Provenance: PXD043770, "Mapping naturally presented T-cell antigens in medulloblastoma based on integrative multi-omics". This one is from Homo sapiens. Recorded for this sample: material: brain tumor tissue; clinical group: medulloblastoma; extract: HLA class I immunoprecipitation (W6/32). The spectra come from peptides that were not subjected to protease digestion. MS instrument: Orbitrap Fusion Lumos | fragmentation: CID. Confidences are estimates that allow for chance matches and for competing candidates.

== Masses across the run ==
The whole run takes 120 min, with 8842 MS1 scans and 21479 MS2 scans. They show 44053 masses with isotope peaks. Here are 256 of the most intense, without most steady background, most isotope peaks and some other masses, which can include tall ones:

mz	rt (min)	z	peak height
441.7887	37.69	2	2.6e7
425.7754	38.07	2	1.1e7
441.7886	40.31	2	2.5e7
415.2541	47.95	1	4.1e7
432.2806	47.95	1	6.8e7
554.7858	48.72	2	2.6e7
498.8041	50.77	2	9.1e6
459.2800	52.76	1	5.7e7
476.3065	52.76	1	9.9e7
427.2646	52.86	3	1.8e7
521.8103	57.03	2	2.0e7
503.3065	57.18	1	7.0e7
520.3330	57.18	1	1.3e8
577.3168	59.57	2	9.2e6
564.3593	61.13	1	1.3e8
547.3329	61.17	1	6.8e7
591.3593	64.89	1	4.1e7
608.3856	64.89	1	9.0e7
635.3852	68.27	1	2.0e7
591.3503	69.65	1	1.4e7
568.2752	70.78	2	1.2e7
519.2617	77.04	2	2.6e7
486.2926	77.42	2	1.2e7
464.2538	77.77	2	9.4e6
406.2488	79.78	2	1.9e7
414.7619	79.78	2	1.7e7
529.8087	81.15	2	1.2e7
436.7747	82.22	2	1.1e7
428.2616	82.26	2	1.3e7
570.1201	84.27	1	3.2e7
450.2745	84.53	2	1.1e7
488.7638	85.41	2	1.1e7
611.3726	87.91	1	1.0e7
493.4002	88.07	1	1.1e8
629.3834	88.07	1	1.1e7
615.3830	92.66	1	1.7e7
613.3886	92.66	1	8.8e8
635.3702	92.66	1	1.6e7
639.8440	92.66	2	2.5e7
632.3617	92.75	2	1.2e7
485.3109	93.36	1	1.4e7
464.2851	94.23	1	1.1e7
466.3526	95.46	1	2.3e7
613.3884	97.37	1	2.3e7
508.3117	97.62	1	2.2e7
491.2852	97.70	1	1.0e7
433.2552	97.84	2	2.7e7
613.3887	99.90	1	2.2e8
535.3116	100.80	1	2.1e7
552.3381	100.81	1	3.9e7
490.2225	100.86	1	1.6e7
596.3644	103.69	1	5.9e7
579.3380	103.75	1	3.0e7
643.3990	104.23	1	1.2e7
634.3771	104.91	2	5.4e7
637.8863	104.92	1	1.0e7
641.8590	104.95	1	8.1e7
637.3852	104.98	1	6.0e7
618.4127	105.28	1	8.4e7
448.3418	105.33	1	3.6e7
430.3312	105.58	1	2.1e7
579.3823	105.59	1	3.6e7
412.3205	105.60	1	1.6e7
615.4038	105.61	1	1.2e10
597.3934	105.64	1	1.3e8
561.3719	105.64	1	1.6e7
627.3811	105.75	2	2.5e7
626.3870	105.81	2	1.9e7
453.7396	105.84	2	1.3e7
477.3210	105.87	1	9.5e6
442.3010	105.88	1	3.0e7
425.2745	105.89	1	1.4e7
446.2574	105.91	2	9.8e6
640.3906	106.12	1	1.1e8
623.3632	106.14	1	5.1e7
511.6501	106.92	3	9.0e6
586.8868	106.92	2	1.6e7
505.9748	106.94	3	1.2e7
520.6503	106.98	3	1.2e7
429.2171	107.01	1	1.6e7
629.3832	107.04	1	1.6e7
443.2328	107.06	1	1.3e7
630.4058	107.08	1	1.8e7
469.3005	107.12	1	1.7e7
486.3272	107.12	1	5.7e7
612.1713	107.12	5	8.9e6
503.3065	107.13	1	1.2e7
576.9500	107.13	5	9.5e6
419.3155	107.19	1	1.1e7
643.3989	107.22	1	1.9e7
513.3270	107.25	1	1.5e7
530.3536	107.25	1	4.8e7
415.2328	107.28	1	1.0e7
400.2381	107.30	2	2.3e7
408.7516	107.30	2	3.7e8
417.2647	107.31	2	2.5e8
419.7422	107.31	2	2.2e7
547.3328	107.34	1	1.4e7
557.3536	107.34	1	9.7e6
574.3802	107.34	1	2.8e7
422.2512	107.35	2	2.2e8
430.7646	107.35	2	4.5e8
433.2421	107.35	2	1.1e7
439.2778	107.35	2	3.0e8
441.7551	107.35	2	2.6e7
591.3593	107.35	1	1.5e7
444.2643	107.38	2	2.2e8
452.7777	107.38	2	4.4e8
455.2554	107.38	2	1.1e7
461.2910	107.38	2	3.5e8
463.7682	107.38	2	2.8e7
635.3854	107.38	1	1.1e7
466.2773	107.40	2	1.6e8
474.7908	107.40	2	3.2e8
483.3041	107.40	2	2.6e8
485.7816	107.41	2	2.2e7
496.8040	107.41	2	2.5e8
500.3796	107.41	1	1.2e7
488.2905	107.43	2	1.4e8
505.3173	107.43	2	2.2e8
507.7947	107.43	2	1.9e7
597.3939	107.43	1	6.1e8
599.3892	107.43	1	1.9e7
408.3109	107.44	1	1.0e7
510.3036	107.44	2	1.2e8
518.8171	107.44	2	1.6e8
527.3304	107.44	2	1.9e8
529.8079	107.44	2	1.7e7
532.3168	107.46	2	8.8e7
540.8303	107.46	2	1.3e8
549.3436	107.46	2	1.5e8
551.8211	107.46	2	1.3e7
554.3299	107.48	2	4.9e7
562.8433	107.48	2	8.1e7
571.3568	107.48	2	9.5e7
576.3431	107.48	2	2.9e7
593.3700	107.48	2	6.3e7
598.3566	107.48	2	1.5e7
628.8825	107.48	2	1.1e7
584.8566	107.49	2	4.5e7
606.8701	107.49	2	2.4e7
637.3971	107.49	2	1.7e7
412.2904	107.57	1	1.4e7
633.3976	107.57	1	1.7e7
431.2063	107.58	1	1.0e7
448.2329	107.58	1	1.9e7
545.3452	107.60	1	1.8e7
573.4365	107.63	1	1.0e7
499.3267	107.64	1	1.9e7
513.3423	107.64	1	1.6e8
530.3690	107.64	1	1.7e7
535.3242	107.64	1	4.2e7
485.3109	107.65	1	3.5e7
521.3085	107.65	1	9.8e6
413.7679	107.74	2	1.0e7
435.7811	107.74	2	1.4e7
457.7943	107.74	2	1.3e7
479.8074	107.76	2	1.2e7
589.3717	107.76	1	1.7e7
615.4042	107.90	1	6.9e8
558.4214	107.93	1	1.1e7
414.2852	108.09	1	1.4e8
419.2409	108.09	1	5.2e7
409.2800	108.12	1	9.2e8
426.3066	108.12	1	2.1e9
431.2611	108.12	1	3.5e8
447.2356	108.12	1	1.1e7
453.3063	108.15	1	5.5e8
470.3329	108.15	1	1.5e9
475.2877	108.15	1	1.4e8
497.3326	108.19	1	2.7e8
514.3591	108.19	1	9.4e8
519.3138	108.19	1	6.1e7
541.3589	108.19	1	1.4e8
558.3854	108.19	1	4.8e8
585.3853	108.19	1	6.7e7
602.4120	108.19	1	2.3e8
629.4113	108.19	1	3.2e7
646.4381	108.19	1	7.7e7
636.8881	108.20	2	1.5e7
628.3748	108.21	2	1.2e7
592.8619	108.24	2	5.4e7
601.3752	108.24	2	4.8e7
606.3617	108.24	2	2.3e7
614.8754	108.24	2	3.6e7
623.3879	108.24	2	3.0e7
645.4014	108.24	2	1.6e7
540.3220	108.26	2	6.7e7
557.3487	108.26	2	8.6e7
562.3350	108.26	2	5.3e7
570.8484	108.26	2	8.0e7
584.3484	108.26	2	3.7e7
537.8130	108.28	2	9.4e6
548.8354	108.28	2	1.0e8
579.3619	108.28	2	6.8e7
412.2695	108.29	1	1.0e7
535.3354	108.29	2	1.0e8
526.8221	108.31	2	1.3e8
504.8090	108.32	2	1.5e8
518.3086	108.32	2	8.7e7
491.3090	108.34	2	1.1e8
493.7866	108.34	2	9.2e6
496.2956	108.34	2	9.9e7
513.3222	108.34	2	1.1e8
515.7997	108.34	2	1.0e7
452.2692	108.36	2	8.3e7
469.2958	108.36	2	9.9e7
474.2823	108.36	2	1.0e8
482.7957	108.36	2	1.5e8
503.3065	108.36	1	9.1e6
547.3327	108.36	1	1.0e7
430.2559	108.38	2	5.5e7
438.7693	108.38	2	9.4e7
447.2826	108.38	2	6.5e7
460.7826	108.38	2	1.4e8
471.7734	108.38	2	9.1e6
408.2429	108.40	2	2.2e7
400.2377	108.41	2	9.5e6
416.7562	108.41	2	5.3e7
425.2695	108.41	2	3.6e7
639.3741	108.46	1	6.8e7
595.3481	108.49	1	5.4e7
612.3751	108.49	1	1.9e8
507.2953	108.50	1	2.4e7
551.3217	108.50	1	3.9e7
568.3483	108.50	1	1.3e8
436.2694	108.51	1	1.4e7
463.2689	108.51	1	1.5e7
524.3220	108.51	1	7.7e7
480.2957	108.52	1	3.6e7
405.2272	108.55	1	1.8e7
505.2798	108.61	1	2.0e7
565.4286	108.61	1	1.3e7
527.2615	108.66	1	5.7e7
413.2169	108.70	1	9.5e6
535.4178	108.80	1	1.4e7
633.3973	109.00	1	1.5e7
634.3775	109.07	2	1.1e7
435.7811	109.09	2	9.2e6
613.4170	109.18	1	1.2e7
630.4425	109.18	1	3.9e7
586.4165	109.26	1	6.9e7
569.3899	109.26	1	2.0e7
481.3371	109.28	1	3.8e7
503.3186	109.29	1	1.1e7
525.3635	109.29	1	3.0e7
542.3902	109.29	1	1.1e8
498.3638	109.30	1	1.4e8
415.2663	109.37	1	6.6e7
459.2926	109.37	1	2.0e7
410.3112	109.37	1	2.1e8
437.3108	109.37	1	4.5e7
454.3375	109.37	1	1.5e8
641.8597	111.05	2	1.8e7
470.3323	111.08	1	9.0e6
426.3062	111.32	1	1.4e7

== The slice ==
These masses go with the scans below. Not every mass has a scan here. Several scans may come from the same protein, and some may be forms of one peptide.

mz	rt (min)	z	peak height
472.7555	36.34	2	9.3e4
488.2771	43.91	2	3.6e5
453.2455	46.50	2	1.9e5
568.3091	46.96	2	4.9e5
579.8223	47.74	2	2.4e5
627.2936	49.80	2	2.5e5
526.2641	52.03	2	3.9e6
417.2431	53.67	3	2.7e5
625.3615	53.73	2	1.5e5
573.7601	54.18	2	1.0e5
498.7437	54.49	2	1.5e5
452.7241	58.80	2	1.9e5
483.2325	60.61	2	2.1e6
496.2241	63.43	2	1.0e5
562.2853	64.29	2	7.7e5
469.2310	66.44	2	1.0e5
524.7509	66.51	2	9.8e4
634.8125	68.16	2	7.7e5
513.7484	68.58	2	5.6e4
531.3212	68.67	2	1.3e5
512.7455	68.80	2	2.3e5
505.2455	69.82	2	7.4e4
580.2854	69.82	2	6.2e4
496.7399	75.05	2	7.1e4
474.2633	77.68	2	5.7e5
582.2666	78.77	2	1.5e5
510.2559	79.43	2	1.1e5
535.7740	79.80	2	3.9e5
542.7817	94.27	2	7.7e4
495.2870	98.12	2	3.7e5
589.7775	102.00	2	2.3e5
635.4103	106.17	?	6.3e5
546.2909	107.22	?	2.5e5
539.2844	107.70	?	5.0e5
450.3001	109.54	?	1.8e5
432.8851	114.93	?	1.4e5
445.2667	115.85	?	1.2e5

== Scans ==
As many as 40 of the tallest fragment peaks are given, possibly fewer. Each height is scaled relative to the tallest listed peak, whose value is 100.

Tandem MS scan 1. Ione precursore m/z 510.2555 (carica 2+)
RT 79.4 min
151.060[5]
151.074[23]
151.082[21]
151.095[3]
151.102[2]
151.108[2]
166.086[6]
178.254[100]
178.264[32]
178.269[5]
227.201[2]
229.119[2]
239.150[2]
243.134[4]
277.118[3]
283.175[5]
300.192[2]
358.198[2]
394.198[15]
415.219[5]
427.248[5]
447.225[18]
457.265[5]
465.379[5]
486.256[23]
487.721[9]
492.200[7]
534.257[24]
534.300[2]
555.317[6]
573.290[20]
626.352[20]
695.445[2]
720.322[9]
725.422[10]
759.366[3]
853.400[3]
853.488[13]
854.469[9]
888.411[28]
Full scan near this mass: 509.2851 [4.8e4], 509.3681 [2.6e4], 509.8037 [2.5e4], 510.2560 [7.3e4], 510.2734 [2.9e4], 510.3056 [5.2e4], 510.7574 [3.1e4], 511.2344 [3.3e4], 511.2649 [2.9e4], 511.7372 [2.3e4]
Ions assigned: y2-H2O at 243.134, b3 at 300.192, b4 at 415.219, y3 at 447.225, b5 at 486.256, y4 at 534.257, b6 at 573.290, y6 at 720.322, b7 at 759.366, b8 at 888.411
Top candidate: SLVDASWEL (0.99)
Protein: DNA-dependent metalloprotease SPRTN (SPRTN, Q9H040)
Probably co-isolated: NEVVLAVEF/2 at m/z 510.27, with y1 at 166.086, y3 at 394.198, b5 at 555.317, b6 at 626.352, b7 at 725.422, b8 at 854.469

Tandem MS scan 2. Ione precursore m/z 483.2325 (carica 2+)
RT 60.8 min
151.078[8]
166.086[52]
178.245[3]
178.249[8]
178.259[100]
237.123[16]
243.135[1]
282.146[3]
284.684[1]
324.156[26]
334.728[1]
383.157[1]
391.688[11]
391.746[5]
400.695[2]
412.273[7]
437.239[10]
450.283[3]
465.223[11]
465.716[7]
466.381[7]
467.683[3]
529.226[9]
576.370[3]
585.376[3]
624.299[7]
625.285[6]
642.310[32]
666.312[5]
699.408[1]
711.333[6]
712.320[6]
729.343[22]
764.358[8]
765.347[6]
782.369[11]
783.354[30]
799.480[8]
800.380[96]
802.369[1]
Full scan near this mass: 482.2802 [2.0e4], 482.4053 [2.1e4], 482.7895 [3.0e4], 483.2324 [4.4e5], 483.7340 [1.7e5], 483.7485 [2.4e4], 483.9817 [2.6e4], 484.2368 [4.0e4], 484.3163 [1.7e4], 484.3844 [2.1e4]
Ions assigned: y1 at 166.086, y2 at 237.123, b3-H2O at 282.146, y3 at 324.156, y4 at 437.239, b5 at 529.226, b6-H2O at 624.299, b6-NH3 at 625.285, b6 at 642.310, y6 at 666.312, b7-H2O at 711.333, b7-NH3 at 712.320, b7 at 729.343, b8-H2O at 782.369, b8-NH3 at 783.354, b8 at 800.380
Top candidate: EAVDNLSAF (0.99)
Protein: Talin-1 (TLN1, Q9Y490)

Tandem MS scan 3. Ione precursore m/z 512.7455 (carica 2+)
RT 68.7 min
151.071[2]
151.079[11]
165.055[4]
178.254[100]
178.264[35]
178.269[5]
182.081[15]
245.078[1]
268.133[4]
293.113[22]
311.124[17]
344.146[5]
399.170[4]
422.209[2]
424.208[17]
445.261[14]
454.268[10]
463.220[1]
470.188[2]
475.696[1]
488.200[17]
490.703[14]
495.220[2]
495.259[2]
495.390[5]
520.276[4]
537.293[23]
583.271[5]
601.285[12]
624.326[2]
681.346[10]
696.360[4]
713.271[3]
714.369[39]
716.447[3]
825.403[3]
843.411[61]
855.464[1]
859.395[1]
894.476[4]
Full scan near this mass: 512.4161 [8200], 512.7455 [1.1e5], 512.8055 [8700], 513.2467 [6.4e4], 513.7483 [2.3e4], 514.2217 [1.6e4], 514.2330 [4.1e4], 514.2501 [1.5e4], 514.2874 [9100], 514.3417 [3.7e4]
Ions assigned: y1 at 182.081, b2 at 245.078, y2-H2O at 293.113, y2 at 311.124, b3 at 344.146, y3 at 424.208, b5-H2O at 470.188, b5 at 488.200, y4 at 537.293, b6-H2O at 583.271, b6 at 601.285, y5 at 624.326, y6 at 681.346, b7-H2O at 696.360, b7 at 714.369, b8-H2O at 825.403, b8 at 843.411
Top candidate: DEVGSLIEY (0.99)
Protein: Integrin alpha-6 (ITGA6, P23229)

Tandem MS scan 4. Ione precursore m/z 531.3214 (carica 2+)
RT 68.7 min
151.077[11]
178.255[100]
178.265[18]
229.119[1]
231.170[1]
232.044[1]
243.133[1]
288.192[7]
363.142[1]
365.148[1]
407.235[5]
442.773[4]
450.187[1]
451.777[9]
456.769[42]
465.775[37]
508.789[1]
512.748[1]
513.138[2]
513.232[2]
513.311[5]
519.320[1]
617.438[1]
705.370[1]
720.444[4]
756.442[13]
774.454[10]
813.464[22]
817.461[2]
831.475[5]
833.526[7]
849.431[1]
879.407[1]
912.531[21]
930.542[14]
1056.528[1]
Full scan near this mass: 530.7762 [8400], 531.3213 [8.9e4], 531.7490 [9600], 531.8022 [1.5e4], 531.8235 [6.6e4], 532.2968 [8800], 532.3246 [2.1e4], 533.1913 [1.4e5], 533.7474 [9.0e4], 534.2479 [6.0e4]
Ions assigned: b2 at 229.119, y2 at 231.170, y3 at 288.192, b7-H2O²⁺ at 407.235, b8-H2O²⁺ at 456.769, b8²⁺ at 465.775, y6 at 720.444, b6-H2O at 756.442, b6 at 774.454, b7-H2O at 813.464, b7 at 831.475, y7 at 833.526, b8-H2O at 912.531, b8 at 930.542
Top candidate: EVIRYLGVL (0.99)
Protein: Hairy/enhancer-of-split related with YRPW motif-like protein (HEYL, Q9NQ87)

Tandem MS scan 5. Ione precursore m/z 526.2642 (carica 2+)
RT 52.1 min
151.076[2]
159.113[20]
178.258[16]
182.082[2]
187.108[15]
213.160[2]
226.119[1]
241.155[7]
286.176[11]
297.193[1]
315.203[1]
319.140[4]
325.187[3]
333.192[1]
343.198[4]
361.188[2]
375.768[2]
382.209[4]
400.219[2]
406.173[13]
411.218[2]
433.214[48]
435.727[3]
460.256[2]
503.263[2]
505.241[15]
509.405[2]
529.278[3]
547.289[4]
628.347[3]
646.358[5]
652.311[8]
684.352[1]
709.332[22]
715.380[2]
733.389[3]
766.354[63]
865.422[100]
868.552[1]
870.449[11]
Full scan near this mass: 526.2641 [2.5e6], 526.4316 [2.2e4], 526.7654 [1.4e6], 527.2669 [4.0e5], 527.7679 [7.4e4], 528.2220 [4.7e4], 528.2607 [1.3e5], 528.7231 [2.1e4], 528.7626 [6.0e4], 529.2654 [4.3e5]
Ions assigned: a2 at 159.113, y1 at 182.082, b2 at 187.108, b3 at 286.176, a4 at 315.203, y2 at 319.140, b4-H2O at 325.187, b4 at 343.198, int VGGF at 361.188, b5-H2O at 382.209, b5 at 400.219, y3 at 406.173, y8²⁺ at 433.214, b9²⁺ at 435.727, y4 at 505.241, b6-H2O at 529.278, b6 at 547.289, b7-H2O at 628.347, b7 at 646.358, y5 at 652.311, y6 at 709.332, b8-H2O at 715.380, b8 at 733.389, y7 at 766.354, y8 at 865.422, b9 at 870.449
Top candidate: SVVGGFVSHY (0.99)
Protein: Unconventional myosin-VI (MYO6, Q9UM54)

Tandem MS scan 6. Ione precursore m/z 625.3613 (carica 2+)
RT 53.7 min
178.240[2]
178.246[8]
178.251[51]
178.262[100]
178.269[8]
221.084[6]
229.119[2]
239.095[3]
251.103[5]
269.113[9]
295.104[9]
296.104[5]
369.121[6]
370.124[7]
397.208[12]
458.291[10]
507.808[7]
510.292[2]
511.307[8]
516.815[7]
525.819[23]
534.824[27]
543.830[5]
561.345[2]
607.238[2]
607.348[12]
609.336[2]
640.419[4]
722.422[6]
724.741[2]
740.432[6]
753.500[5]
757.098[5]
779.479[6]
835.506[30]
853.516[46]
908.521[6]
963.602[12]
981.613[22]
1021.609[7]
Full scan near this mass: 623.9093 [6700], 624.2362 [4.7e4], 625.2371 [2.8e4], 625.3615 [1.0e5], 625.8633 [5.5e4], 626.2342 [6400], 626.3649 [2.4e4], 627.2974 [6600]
Ions assigned: b2 at 229.119, y2-H2O at 251.103, y2 at 269.113, y3 at 397.208, y4 at 510.292, y8²⁺ at 511.307, b9-H2O²⁺ at 525.819, b9²⁺ at 534.824, b5-H2O at 609.336, b6-H2O at 722.422, b6 at 740.432, y6 at 779.479, b7-H2O at 835.506, b7 at 853.516, y7 at 908.521, b8-H2O at 963.602, b8 at 981.613, y8 at 1021.609
Top candidate: EVIERLIKSY (0.99)
Protein: Dynamin-1-like protein (DNM1L, O00429)

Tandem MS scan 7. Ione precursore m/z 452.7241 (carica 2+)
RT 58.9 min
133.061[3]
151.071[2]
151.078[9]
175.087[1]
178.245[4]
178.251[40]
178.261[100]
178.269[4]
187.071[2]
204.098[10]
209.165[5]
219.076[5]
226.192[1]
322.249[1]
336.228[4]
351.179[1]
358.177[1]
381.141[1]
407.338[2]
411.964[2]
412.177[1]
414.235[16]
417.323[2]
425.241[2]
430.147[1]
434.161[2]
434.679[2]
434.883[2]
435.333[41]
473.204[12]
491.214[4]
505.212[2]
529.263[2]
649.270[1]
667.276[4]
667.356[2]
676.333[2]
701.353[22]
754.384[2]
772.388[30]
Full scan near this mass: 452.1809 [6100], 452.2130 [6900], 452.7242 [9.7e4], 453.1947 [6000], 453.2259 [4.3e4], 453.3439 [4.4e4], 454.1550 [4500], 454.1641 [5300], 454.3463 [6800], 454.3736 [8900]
Ions assigned: y1 at 133.061, y2-NH3 at 187.071, y2 at 204.098, b3-H2O at 358.177, y4 at 414.235, b4-H2O at 473.204, b4 at 491.214, y5 at 529.263, y6 at 676.333, b6 at 701.353, b7-H2O at 754.384, b7 at 772.388
Top candidate: EVFDPIAN (0.85); or DFIDPLAN (0.05)
Another sequence also explains some of the peaks.
Protein: Kelch-like protein 18 (KLHL18, O94889)

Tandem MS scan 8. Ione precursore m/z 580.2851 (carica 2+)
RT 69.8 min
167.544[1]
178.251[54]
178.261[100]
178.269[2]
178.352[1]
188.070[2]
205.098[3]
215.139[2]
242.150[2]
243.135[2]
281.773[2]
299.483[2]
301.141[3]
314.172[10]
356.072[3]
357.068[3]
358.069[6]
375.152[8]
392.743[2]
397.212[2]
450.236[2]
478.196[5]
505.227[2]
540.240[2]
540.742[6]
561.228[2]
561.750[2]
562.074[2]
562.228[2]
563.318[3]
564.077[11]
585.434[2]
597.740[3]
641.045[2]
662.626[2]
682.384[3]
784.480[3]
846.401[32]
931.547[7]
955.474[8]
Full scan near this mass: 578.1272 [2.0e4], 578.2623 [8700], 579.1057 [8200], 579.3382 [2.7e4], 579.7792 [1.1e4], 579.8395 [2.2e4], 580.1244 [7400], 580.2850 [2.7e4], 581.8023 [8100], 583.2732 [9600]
Ions assigned: y1 at 205.098, a2 at 215.139, b2 at 243.135, b3 at 314.172, int TGSE at 375.152, b5-H2O at 450.236, y4 at 478.196, y5-H2O at 561.228, b6-H2O at 563.318, b7 at 682.384, y8 at 846.401, b10 at 955.474
Top candidate: EIAPGLTGSEW (0.90)
Protein: Activating molecule in BECN1-regulated autophagy protein 1 (AMBRA1, Q9C0C7)

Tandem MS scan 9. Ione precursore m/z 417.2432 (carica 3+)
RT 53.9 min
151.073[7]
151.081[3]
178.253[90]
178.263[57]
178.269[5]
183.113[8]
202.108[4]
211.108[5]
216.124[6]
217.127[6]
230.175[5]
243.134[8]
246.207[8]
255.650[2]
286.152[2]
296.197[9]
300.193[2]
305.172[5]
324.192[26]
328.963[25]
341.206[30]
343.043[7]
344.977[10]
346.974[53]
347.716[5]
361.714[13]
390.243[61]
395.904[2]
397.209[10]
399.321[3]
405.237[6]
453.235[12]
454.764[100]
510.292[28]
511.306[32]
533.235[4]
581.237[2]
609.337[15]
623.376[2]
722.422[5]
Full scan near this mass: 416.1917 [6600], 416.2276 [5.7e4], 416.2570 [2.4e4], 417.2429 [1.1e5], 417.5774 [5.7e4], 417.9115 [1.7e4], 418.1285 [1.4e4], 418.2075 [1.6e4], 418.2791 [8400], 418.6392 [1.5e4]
The same neutral mass as scan 6, in a different charge state and at about the same time. Shared peaks include scan 6's y3, y4 and y8²⁺.
Ions assigned: b2-H2O at 211.108, int IE at 243.134, y4²⁺ at 255.650, int ER at 286.152, b5-H2O²⁺ at 305.172, b3-H2O at 324.192, y8³⁺ at 341.206, b6-H2O²⁺ at 361.714, y6²⁺ at 390.243, y3 at 397.209, b4-H2O at 453.235, y7²⁺ at 454.764, y4 at 510.292, y8²⁺ at 511.306, b5-H2O at 609.337, y5 at 623.376, b6-H2O at 722.422
Top candidate: EVIERLIKSY (0.99)
Protein: Dynamin-1-like protein (DNM1L, O00429)

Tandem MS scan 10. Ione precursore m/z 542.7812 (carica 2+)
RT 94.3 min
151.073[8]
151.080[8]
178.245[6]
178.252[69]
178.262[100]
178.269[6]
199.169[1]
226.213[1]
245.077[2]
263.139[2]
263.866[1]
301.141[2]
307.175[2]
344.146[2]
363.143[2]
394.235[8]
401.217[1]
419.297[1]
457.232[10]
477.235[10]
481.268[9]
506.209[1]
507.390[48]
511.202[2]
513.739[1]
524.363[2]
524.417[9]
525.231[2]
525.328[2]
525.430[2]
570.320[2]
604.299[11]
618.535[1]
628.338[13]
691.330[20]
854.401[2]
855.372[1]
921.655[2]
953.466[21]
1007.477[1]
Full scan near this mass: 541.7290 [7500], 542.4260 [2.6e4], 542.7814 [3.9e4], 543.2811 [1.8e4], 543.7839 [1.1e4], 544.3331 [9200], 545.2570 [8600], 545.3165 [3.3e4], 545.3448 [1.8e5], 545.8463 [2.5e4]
Ions assigned: b2 at 245.077, b3 at 344.146, y3 at 394.235, b4 at 457.232, y4 at 481.268, b5 at 604.299, y5 at 628.338, b6 at 691.330, b7 at 854.401, b8 at 953.466
Top candidate: DEVIFSYVL (0.99)
Protein: CUE domain-containing protein 2 (CUEDC2, Q9H467)

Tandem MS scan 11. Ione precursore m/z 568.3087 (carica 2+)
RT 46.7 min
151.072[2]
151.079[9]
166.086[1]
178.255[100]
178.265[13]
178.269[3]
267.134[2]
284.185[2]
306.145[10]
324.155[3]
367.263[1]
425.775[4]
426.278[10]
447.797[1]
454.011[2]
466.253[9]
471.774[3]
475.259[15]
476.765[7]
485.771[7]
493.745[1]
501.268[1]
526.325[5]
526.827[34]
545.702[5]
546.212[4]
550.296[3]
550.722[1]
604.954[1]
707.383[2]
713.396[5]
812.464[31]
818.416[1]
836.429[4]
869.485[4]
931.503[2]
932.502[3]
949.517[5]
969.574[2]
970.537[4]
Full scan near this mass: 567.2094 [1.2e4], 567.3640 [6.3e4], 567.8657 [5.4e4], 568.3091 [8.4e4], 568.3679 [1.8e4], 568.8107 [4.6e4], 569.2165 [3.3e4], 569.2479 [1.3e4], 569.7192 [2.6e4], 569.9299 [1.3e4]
Ions assigned: y1 at 166.086, y2 at 267.134, y3-H2O at 306.145, y3 at 324.155, y8-H2O²⁺ at 466.253, y8²⁺ at 475.259, b9-H2O²⁺ at 476.765, b9²⁺ at 485.771, y6 at 707.383, b6 at 713.396, b7 at 812.464, y7-H2O at 818.416, y7 at 836.429, b8 at 869.485, y8-H2O at 931.503, y8 at 949.517, b9 at 970.537
Top candidate: SVIERQVGTF (0.99)
Protein: G patch domain-containing protein 3 (GPATCH3, Q96I76)

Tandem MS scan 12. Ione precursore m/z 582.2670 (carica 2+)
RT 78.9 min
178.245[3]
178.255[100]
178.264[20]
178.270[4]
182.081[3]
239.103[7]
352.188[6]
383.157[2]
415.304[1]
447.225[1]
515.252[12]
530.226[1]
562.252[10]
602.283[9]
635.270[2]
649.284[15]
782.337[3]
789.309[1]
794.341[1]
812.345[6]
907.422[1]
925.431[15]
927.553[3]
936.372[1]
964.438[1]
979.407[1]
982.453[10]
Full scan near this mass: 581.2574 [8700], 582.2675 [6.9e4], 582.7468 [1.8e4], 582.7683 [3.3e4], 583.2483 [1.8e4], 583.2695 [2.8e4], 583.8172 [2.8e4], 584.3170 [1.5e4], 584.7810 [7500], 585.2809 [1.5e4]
Ions assigned: y1 at 182.081, y2 at 239.103, y3 at 352.188, b4 at 447.225, y4 at 515.252, b5 at 562.252, y5 at 602.283, b6 at 649.284, b7-H2O at 794.341, b7 at 812.345, b8-H2O at 907.422, b8 at 925.431, b9-H2O at 964.438, y8 at 979.407, b9 at 982.453
Top candidate: AIFDDSYLGY (0.99)
Protein: Integrin alpha-V (ITGAV, P06756)

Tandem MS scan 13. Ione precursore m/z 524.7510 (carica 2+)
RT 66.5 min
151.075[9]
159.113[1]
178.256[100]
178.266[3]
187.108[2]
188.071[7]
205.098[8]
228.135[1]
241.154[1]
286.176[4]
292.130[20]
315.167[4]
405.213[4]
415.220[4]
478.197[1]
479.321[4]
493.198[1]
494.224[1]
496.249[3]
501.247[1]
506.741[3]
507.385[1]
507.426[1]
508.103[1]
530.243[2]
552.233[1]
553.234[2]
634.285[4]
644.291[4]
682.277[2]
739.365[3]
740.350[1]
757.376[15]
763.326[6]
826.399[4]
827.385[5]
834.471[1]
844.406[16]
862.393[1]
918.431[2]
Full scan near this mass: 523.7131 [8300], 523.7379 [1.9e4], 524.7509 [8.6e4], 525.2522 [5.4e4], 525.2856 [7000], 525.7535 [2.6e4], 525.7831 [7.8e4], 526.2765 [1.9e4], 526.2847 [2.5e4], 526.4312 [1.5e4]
Ions assigned: a2 at 159.113, b2 at 187.108, y1 at 205.098, int GGL at 228.135, b3 at 286.176, y2 at 292.130, int GGLS at 315.167, y3 at 405.213, b4 at 415.220, y5-H2O at 501.247, b5 at 530.243, y6 at 634.285, b7 at 644.291, b8-H2O at 739.365, b8 at 757.376, y7 at 763.326, b9-H2O at 826.399, b9 at 844.406, y8 at 862.393
Top candidate: SVVEDGGLSW (0.95); or SVVDENLSW (0.05)
Another sequence also explains some of the peaks.
Protein: CWF19-like protein 2 (CWF19L2, Q2TBE0)

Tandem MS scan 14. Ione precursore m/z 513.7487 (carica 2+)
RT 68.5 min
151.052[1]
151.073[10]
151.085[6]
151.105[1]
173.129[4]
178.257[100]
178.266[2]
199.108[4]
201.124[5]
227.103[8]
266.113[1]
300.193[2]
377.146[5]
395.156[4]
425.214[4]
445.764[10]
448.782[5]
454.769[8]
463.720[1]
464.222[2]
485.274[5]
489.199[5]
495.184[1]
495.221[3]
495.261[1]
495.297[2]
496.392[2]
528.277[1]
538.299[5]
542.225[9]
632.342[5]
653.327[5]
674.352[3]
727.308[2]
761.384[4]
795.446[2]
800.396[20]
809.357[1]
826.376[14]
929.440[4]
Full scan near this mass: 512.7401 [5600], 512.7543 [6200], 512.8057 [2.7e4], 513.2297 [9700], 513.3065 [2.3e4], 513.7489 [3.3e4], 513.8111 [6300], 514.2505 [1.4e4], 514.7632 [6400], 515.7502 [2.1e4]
Ions assigned: a2 at 199.108, b2 at 227.103, y3 at 425.214, b4 at 489.199, y4 at 538.299, y5 at 653.327, y6 at 800.396, y7 at 929.440
Top candidate: PEFDLSRY (0.99)
Protein: Prostacyclin synthase (PTGIS, Q16647)

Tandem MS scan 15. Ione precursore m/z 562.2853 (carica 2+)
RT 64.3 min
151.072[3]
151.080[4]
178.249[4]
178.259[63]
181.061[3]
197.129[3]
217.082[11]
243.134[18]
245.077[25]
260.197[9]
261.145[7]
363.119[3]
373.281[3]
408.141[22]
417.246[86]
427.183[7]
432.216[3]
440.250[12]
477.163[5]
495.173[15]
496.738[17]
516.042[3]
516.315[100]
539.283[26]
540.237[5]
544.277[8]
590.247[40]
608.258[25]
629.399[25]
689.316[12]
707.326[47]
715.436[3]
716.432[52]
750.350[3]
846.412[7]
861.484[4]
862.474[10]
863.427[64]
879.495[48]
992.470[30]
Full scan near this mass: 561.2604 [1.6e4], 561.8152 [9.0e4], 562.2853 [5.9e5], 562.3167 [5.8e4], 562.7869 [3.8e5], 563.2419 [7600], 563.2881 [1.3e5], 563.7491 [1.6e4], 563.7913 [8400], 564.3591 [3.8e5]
Ions assigned: a2 at 217.082, y2-H2O at 243.134, b2 at 245.077, y2 at 261.145, b3 at 408.141, y3 at 417.246, b7²⁺ at 432.216, y7²⁺ at 440.250, b4-H2O at 477.163, b4 at 495.173, b8²⁺ at 496.738, y4 at 516.315, b5-H2O at 590.247, b5 at 608.258, y5 at 629.399, b6-H2O at 689.316, b6 at 707.326, y6 at 716.432, y7-H2O at 861.484, y7-NH3 at 862.474, b7 at 863.427, y7 at 879.495, b8 at 992.470
Top candidate: DEYSLVREL (0.99)
Protein: Talin-1 (TLN1, Q9Y490)

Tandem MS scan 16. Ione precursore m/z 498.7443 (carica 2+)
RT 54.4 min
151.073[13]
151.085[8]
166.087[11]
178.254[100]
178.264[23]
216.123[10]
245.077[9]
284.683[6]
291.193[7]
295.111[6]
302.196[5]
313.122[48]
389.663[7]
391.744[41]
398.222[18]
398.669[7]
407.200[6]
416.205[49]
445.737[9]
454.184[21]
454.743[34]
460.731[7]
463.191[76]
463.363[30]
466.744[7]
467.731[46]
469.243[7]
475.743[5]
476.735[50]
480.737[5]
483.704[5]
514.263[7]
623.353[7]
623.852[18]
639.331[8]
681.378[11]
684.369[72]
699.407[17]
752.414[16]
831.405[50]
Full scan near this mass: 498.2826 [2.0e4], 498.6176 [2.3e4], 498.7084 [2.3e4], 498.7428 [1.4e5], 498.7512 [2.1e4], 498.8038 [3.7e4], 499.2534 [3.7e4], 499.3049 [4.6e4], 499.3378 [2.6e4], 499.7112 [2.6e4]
Ions assigned: y1 at 166.087, b2 at 245.077, y2-H2O at 295.111, y2 at 313.122, b7-H2O²⁺ at 407.200, b7²⁺ at 416.205, precursor-CH4SO²⁺ at 466.744, b4 at 514.263, y5 at 639.331, b6 at 684.369, y6 at 752.414, b7 at 831.405
Top candidate: DELRAVM(+15.99)F (0.99)
Protein: MAP7 domain-containing protein 3 (MAP7D3, Q8IWC1)

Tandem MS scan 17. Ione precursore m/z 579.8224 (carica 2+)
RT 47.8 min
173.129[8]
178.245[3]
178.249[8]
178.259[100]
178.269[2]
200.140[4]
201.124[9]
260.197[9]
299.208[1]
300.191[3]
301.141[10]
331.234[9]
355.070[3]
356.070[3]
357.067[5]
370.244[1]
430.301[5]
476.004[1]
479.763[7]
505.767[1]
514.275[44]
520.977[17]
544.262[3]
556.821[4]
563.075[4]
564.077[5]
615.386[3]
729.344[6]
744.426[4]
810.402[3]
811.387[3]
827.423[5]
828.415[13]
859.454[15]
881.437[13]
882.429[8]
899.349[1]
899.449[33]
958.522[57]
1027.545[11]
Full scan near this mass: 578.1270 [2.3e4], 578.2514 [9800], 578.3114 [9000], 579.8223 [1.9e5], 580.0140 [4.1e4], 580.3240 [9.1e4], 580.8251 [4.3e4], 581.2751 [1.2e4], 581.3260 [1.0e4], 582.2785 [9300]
Ions assigned: a2 at 173.129, int AK at 200.140, b2 at 201.124, y2 at 260.197, int VAK at 299.208, b3 at 300.191, y3 at 331.234, int AVAK at 370.244, y4 at 430.301, y9²⁺ at 479.763, b10-NH3²⁺ at 505.767, b10²⁺ at 514.275, b5 at 544.262, y6 at 615.386, b7 at 729.344, y7 at 744.426, b8-H2O at 810.402, b8-NH3 at 811.387, b8 at 828.415, y8 at 859.454, b9-H2O at 881.437, b9-NH3 at 882.429, b9 at 899.449, y9 at 958.522, b10 at 1027.545
Top candidate: TVVDENAVAKI (0.99)
Protein: Alcohol dehydrogenase 1A (ADH1A, P07327) (or a close relative)

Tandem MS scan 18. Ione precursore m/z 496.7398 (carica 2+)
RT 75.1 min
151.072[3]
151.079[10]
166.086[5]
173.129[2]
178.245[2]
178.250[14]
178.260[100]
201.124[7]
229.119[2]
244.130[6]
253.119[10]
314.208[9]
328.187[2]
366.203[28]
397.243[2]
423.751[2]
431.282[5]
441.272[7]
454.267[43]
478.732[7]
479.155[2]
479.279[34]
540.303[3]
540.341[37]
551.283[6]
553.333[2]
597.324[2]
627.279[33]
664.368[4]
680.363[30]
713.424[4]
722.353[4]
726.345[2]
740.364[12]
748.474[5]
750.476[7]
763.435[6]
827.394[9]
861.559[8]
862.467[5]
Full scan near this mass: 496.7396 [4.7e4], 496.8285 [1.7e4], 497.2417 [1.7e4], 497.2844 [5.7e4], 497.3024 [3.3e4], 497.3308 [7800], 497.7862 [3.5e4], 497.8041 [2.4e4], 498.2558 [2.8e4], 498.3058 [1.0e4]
Ions assigned: y1 at 166.086, y2 at 253.119, y3 at 366.203, b6 at 627.279, b7-H2O at 722.353, y7-H2O at 726.345, b7 at 740.364, b8 at 827.394
Top candidate: FTASGYLSF (0.90)
Protein: Membrane protein MLC1 (MLC1, Q15049)

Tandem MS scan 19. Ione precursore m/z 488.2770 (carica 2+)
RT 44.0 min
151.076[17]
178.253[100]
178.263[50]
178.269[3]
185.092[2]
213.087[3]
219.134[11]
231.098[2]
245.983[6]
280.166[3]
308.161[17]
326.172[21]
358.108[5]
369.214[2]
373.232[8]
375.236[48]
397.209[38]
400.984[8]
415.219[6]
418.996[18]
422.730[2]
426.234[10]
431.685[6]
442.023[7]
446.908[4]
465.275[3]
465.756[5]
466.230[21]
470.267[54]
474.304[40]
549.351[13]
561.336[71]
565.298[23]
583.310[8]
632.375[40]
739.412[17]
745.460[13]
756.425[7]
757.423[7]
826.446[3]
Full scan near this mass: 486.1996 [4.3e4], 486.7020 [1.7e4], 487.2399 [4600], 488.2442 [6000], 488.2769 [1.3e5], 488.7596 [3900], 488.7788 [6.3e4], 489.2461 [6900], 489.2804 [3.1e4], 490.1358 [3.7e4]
Ions assigned: b2-H2O at 213.087, y2 at 219.134, b2 at 231.098, b3-H2O at 326.172, y7²⁺ at 373.232, y3 at 375.236, b4-H2O at 397.209, b4 at 415.219, b8²⁺ at 422.730, y4 at 474.304, y5 at 561.336, b6-H2O at 583.310, y6 at 632.375, b7-H2O at 739.412, y7 at 745.460, b7 at 757.423, b8-H2O at 826.446
Top candidate: ETIASVRSL (0.99)
Protein: DNA-directed RNA polymerase II subunit RPB4 (POLR2D, O15514)

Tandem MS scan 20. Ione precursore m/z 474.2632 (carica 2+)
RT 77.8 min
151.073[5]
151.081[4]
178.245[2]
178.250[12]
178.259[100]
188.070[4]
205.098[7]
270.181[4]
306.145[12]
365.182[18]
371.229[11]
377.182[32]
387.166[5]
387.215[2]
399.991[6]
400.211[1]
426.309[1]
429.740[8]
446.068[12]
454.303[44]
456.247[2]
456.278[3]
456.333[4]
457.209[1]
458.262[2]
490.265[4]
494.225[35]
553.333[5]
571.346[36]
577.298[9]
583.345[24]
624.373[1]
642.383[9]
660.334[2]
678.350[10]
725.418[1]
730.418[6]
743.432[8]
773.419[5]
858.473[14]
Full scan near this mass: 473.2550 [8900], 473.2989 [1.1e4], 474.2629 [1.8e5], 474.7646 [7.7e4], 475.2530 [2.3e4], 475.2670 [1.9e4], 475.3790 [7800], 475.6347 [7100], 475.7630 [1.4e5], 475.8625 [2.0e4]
Ions assigned: y1 at 205.098, b3 at 270.181, y2 at 306.145, b4 at 371.229, y3 at 377.182, b5 at 458.262, y4 at 490.265, b6-H2O at 553.333, b6 at 571.346, y5 at 577.298, b7-H2O at 624.373, b7 at 642.383, y6-H2O at 660.334, y6 at 678.350, b8-H2O at 725.418, b8 at 743.432, y7-H2O at 773.419
Top candidate: GVITSLATW (0.99)
Protein: C-C chemokine receptor type 4 (CCR4, P51679)

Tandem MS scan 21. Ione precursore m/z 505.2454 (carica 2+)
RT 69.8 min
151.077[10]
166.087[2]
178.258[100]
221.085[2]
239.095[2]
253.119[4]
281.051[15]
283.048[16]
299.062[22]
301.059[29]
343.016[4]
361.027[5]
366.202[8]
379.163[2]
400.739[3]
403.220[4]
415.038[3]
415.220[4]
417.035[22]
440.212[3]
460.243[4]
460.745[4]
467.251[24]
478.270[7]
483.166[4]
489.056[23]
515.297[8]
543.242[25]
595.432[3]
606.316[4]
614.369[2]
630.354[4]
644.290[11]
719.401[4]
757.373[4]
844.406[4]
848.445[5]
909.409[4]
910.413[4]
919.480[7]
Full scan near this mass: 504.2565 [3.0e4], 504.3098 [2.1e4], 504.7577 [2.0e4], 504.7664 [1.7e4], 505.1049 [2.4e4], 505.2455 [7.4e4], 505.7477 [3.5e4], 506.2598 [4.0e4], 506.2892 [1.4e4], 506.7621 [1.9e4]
Ions assigned: y1 at 166.087, y2 at 253.119, y3 at 366.202, y4 at 467.251, b5 at 543.242, b6 at 644.290, b7 at 757.373, b8 at 844.406
Top candidate: DEAQVTLSF (0.99)
Protein: Uncharacterized protein C2orf42 (C2orf42, Q9NWW7)

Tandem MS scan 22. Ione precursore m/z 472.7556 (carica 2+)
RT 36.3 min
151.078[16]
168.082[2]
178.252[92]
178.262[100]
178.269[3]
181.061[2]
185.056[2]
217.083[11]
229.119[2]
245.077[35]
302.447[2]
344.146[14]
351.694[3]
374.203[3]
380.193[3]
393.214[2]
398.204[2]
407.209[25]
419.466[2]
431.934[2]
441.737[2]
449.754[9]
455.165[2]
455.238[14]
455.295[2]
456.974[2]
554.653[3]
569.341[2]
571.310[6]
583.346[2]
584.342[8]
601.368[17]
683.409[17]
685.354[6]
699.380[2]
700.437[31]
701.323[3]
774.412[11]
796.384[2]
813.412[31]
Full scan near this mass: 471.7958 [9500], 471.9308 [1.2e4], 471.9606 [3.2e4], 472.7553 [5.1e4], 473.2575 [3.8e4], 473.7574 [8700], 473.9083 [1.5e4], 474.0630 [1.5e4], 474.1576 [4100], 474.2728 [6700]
Ions assigned: a2 at 217.083, int EV at 229.119, b2 at 245.077, b3 at 344.146, y3 at 374.203, b7-H2O²⁺ at 398.204, b7²⁺ at 407.209, b5 at 571.310, y5-NH3 at 584.342, y5 at 601.368, y6-NH3 at 683.409, b6 at 685.354, y6 at 700.437, b7-NH3 at 796.384, b7 at 813.412
Top candidate: DEVKVNQI (0.98)
Protein: COMM domain-containing protein 1 (COMMD1, Q8N668)

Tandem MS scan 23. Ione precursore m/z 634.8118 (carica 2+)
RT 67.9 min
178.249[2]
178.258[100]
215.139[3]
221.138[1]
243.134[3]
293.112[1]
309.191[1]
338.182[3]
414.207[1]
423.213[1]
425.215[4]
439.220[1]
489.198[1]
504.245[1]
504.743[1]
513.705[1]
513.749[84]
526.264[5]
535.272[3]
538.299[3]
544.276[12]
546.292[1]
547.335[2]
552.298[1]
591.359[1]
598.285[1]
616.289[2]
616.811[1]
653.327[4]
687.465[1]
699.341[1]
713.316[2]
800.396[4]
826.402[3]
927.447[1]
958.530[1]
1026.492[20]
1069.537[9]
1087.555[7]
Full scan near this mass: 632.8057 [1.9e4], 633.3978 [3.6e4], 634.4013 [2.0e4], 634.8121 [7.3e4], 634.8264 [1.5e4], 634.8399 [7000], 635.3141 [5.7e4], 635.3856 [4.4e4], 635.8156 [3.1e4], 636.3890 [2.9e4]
Compared with scan 14, the neutral mass is about 242.13 Da heavier. Recurring here: that scan's y3, y4, y5 and y6.
Ions assigned: a2 at 215.139, b2 at 243.134, y2 at 338.182, y3 at 425.215, int PEFD at 489.198, y8-H2O²⁺ at 504.743, y8²⁺ at 513.749, b9-H2O²⁺ at 535.272, y4 at 538.299, b9²⁺ at 544.276, b5-H2O at 598.285, y5 at 653.327, b6-H2O at 713.316, y6 at 800.396, b7-H2O at 826.402, y8 at 1026.492, b9-H2O at 1069.537
Top candidate: EIPEFDLSRY (0.99)
Protein: Prostacyclin synthase (PTGIS, Q16647)

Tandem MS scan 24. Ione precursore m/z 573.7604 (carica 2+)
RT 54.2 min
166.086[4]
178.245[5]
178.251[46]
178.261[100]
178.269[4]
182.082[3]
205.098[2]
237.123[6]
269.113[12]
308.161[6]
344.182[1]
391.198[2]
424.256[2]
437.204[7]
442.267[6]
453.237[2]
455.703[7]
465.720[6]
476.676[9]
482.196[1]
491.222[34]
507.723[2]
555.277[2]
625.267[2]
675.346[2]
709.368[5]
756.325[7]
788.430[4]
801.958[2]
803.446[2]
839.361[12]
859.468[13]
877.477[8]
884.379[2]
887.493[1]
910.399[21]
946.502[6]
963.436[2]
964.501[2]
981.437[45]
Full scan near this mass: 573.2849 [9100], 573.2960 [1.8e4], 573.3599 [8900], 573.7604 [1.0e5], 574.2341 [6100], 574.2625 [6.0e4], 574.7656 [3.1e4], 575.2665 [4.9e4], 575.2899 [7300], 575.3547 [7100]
Ions assigned: y1 at 166.086, y2 at 237.123, y3 at 308.161, b3 at 391.198, b5 at 625.267, y7 at 756.325, b7 at 839.361, y8 at 884.379, b8 at 910.399, b9 at 981.437
Top candidate: YVQSM(+15.99)DVAAF (0.99)
Protein: Elongation factor 1-beta (EEF1B2, P24534)

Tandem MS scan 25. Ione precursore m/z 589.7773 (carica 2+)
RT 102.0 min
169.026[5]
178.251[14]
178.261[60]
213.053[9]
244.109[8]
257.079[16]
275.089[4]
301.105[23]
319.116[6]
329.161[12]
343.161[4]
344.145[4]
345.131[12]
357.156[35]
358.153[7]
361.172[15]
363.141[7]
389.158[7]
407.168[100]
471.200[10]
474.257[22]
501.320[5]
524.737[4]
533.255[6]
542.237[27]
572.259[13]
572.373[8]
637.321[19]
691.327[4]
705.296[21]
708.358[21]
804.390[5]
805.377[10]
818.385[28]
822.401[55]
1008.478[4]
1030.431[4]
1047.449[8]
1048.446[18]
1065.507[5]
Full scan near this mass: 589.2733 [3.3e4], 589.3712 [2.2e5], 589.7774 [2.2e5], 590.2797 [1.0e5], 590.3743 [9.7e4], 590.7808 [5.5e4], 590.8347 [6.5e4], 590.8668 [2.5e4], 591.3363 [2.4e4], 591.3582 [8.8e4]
Ions assigned: int GW at 244.109, a3 at 329.161, y3-H2O at 343.161, y3-NH3 at 344.145, b3 at 357.156, int GWN at 358.153, y3 at 361.172, b4 at 471.200, y4 at 474.257, b5 at 542.237, y5 at 637.321, y6-NH3 at 691.327, b6 at 705.296, y6 at 708.358, y7-H2O at 804.390, y7-NH3 at 805.377, b7 at 818.385, y7 at 822.401, y8 at 1008.478, b9-NH3 at 1030.431, b9 at 1047.449, y9 at 1065.507
Top candidate: (+42.01)-AGWNAYIDNL (0.99)
Protein: Profilin-1 (PFN1, P07737)

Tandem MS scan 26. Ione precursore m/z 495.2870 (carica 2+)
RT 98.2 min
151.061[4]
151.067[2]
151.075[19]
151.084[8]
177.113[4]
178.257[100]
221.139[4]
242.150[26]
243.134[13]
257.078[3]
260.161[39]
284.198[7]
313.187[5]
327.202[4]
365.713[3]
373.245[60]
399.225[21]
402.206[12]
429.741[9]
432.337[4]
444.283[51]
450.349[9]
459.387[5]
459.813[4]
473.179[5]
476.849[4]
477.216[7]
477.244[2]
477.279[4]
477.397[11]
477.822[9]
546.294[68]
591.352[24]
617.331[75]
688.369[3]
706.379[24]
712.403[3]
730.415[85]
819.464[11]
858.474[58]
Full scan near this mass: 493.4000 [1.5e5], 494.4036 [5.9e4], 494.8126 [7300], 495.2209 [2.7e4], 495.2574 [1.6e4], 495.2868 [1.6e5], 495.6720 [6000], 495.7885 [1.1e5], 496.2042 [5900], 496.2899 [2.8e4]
Ions assigned: y2-H2O at 242.150, y2-NH3 at 243.134, y2 at 260.161, b3 at 284.198, int AIQ at 313.187, y3 at 373.245, b4 at 399.225, y4 at 444.283, b5 at 546.294, y5 at 591.352, b6 at 617.331, y6-H2O at 688.369, y6 at 706.379, b7-H2O at 712.403, b7 at 730.415, y7 at 819.464, b8 at 858.474
Top candidate: GLIDFAIQL (0.99)
Protein: Mediator of RNA polymerase II transcription subunit 12 (MED12, Q93074) (or a close relative)

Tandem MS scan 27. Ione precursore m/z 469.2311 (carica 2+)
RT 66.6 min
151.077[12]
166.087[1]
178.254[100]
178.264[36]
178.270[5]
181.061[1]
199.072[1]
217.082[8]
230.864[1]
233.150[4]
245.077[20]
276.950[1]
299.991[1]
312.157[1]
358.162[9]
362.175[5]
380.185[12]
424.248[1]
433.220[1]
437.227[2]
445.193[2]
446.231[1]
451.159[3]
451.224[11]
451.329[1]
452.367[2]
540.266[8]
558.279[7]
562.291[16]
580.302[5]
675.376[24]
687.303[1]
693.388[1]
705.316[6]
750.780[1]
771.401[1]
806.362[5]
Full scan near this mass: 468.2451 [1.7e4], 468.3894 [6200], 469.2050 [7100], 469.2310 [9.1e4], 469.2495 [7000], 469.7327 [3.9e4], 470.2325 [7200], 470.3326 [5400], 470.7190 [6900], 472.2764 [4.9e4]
Ions assigned: a2 at 217.082, y2 at 233.150, b2 at 245.077, b3 at 358.162, y3-H2O at 362.175, y3 at 380.185, b4 at 445.193, b5-H2O at 540.266, b5 at 558.279, y5-H2O at 562.291, y5 at 580.302, y6-H2O at 675.376, b6-H2O at 687.303, y6 at 693.388, b6 at 705.316, b7 at 806.362
Top candidate: DEISIM(+15.99)TL (0.99)
Protein: FHF complex subunit HOOK interacting protein 2A (FHIP2A, Q5W0V3)

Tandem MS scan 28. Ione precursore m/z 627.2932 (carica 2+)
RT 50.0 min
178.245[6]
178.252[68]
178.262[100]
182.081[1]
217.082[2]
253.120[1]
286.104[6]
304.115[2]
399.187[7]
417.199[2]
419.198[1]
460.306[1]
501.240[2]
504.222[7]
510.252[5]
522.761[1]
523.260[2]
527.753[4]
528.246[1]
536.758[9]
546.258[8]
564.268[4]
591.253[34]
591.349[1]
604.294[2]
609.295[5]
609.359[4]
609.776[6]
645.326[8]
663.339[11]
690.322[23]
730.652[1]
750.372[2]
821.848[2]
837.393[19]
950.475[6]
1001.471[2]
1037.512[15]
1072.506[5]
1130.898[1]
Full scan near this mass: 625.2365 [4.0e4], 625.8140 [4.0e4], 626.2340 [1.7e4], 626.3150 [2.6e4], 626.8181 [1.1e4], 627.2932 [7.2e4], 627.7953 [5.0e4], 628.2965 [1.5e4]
Ions assigned: y1 at 182.081, b2 at 217.082, y2 at 253.120, b3-H2O at 286.104, b3 at 304.115, b4-H2O at 399.187, b4 at 417.199, y7²⁺ at 419.198, b9²⁺ at 501.240, y4 at 504.222, y9-H2O²⁺ at 510.252, b10-H2O²⁺ at 527.753, b10-NH3²⁺ at 528.246, b10²⁺ at 536.758, b5-H2O at 546.258, b5 at 564.268, y5 at 591.253, b6-H2O at 645.326, b6 at 663.339, y6 at 690.322, b7 at 750.372, y7 at 837.393, y8 at 950.475, b9 at 1001.471, y9 at 1037.512, b10 at 1072.506
Top candidate: SESLFVSNHAY (0.99)
Protein: Fructose-bisphosphate aldolase A (ALDOA, P04075)

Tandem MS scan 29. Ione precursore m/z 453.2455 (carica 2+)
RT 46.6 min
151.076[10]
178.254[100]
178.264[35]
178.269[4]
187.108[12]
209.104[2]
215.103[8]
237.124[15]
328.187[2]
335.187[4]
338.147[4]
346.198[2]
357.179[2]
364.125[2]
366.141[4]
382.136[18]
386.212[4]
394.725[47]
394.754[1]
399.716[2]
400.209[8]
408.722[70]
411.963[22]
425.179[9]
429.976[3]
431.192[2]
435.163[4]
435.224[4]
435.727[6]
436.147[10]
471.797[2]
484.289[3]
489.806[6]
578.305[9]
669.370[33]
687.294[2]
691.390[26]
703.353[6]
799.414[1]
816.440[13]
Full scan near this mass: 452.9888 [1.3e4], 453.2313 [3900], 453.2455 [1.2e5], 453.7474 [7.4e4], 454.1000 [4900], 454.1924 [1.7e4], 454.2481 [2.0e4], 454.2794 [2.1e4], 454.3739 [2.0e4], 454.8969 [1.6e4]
Ions assigned: a2 at 187.108, b2 at 215.103, y2 at 237.124, b3 at 328.187, b6²⁺ at 335.187, y6²⁺ at 346.198, b7-H2O²⁺ at 399.716, b7-NH3²⁺ at 400.209, b7²⁺ at 408.722, b4 at 484.289, y5 at 578.305, b6 at 669.370, y6 at 691.390, b7-NH3 at 799.414, b7 at 816.440
Top candidate: DVIRNAFA (0.98)
Protein: Myosin regulatory light chain 12A (MYL12A, P19105) (or a close relative)

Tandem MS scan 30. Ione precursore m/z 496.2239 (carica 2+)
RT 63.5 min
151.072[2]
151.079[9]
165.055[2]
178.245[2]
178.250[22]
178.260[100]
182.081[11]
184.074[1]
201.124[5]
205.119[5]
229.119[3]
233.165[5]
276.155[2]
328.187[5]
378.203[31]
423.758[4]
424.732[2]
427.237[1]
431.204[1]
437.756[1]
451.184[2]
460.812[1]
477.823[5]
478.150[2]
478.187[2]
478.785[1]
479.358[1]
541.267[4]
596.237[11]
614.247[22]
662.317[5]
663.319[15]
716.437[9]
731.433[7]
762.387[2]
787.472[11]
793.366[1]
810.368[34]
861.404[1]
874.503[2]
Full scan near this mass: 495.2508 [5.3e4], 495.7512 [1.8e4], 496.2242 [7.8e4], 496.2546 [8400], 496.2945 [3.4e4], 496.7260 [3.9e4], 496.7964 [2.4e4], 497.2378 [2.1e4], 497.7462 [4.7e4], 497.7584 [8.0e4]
Ions assigned: y1 at 182.081, y3 at 378.203, b4 at 451.184, y4 at 541.267, b5-H2O at 596.237, b5 at 614.247, b7 at 810.368
Top candidate: SEFSYPVY (0.90)
Protein: RCC1 and BTB domain-containing protein 2 (RCBTB2, O95199)

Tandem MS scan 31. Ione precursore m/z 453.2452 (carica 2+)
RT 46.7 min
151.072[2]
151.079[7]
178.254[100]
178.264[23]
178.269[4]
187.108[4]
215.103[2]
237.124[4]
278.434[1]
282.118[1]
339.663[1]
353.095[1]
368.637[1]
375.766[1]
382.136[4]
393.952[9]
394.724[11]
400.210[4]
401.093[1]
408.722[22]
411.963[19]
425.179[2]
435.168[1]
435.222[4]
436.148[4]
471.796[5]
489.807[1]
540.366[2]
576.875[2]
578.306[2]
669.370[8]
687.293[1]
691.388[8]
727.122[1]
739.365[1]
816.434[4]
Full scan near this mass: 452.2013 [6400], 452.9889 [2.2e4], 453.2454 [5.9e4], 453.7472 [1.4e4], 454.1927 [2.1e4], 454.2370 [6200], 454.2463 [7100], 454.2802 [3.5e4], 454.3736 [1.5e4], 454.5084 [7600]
Same precursor as scan 29 and at about the same time. Shared peaks include that scan's b2, b6, b7, b7²⁺, y2, y5 and y6.
Ions assigned: a2 at 187.108, b2 at 215.103, y2 at 237.124, b7-NH3²⁺ at 400.210, b7²⁺ at 408.722, y5 at 578.306, b6 at 669.370, y6 at 691.388, b7 at 816.434
Top candidate: DVIRNAFA (0.95)
Protein: Myosin regulatory light chain 12A (MYL12A, P19105) (or a close relative)

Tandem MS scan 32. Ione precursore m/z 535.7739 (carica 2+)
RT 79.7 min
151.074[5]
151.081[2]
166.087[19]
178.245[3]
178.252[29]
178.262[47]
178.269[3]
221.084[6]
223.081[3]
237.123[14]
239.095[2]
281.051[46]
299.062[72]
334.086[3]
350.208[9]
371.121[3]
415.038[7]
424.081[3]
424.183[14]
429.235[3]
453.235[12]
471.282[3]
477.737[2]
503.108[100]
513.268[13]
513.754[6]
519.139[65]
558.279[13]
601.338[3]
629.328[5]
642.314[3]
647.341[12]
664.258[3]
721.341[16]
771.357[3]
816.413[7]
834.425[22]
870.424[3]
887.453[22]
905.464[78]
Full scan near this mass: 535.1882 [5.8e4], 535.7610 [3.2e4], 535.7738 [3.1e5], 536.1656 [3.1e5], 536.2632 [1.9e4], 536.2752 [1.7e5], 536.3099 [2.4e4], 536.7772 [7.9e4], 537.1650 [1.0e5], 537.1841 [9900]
Ions assigned: y1 at 166.087, y2 at 237.123, y3 at 350.208, b4 at 429.235, y4 at 513.268, b5 at 558.279, y5 at 642.314, b6 at 721.341, y6 at 771.357, b7-H2O at 816.413, b7 at 834.425, y7 at 870.424, b8-H2O at 887.453, b8 at 905.464
Top candidate: TVVEEYLAF (0.99)
Protein: RNA polymerase I-specific transcription initiation factor RRN3 (RRN3, Q9NYV6) (or a close relative)

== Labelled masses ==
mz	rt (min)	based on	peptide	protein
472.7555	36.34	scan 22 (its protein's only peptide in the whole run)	DEVKVNQI	COMMD1 (rests on one peptide)
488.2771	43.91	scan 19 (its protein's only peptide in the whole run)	ETIASVRSL	POLR2D (rests on one peptide)
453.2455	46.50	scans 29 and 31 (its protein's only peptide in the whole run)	DVIRNAFA	MYL12A (or a close relative) (rests on one peptide)
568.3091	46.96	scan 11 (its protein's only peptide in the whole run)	SVIERQVGTF	GPATCH3 (rests on one peptide)
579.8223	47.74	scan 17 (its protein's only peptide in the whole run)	TVVDENAVAKI	ADH1A (or a close relative) (rests on one peptide)
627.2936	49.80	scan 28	SESLFVSNHAY	ALDOA
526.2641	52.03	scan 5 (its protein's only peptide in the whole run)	SVVGGFVSHY	MYO6 (rests on one peptide)
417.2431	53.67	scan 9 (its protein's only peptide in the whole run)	EVIERLIKSY	DNM1L (rests on one peptide)
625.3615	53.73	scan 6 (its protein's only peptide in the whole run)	EVIERLIKSY	DNM1L (rests on one peptide)
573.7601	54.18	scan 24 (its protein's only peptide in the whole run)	YVQSM(+15.99)DVAAF	EEF1B2 (rests on one peptide)
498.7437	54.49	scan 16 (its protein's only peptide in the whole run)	DELRAVM(+15.99)F	MAP7D3 (rests on one peptide)
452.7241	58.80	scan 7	EVFDPIAN	KLHL18
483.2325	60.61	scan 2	EAVDNLSAF	TLN1
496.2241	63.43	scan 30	SEFSYPVY	RCBTB2
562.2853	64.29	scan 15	DEYSLVREL	TLN1
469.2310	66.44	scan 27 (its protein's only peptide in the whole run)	DEISIM(+15.99)TL	FHIP2A (rests on one peptide)
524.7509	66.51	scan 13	SVVEDGGLSW	CWF19L2
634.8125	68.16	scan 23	EIPEFDLSRY	PTGIS
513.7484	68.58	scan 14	PEFDLSRY	PTGIS
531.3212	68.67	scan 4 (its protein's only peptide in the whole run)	EVIRYLGVL	HEYL (rests on one peptide)
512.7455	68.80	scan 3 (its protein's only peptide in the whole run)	DEVGSLIEY	ITGA6 (rests on one peptide)
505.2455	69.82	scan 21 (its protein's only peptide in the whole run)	DEAQVTLSF	C2orf42 (rests on one peptide)
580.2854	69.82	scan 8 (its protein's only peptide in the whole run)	EIAPGLTGSEW	AMBRA1 (rests on one peptide)
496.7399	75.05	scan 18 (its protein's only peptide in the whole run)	FTASGYLSF	MLC1 (rests on one peptide)
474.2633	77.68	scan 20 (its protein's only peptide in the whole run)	GVITSLATW	CCR4 (rests on one peptide)
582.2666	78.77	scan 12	AIFDDSYLGY	ITGAV
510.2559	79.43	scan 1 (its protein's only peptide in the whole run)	SLVDASWEL	SPRTN (rests on one peptide)
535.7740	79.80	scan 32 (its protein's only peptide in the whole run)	TVVEEYLAF	RRN3 (or a close relative) (rests on one peptide)
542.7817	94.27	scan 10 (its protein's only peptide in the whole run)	DEVIFSYVL	CUEDC2 (rests on one peptide)
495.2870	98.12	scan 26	GLIDFAIQL	MED12 (or a close relative)
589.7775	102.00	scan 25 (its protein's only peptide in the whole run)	(+42.01)-AGWNAYIDNL	PFN1 (rests on one peptide)
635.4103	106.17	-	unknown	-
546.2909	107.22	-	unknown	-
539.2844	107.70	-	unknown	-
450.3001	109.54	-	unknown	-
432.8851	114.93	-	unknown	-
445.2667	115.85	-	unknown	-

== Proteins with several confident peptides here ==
- Scans 2 and 15: 2 peptides of Talin-1 (TLN1, Q9Y490). These scans cover residues 125-133 and 1567-1575 of its 2541 residues.
- Scans 14 and 23: 2 peptides of Prostacyclin synthase (PTGIS, Q16647). These scans cover residues 472-481 of its 500 residues.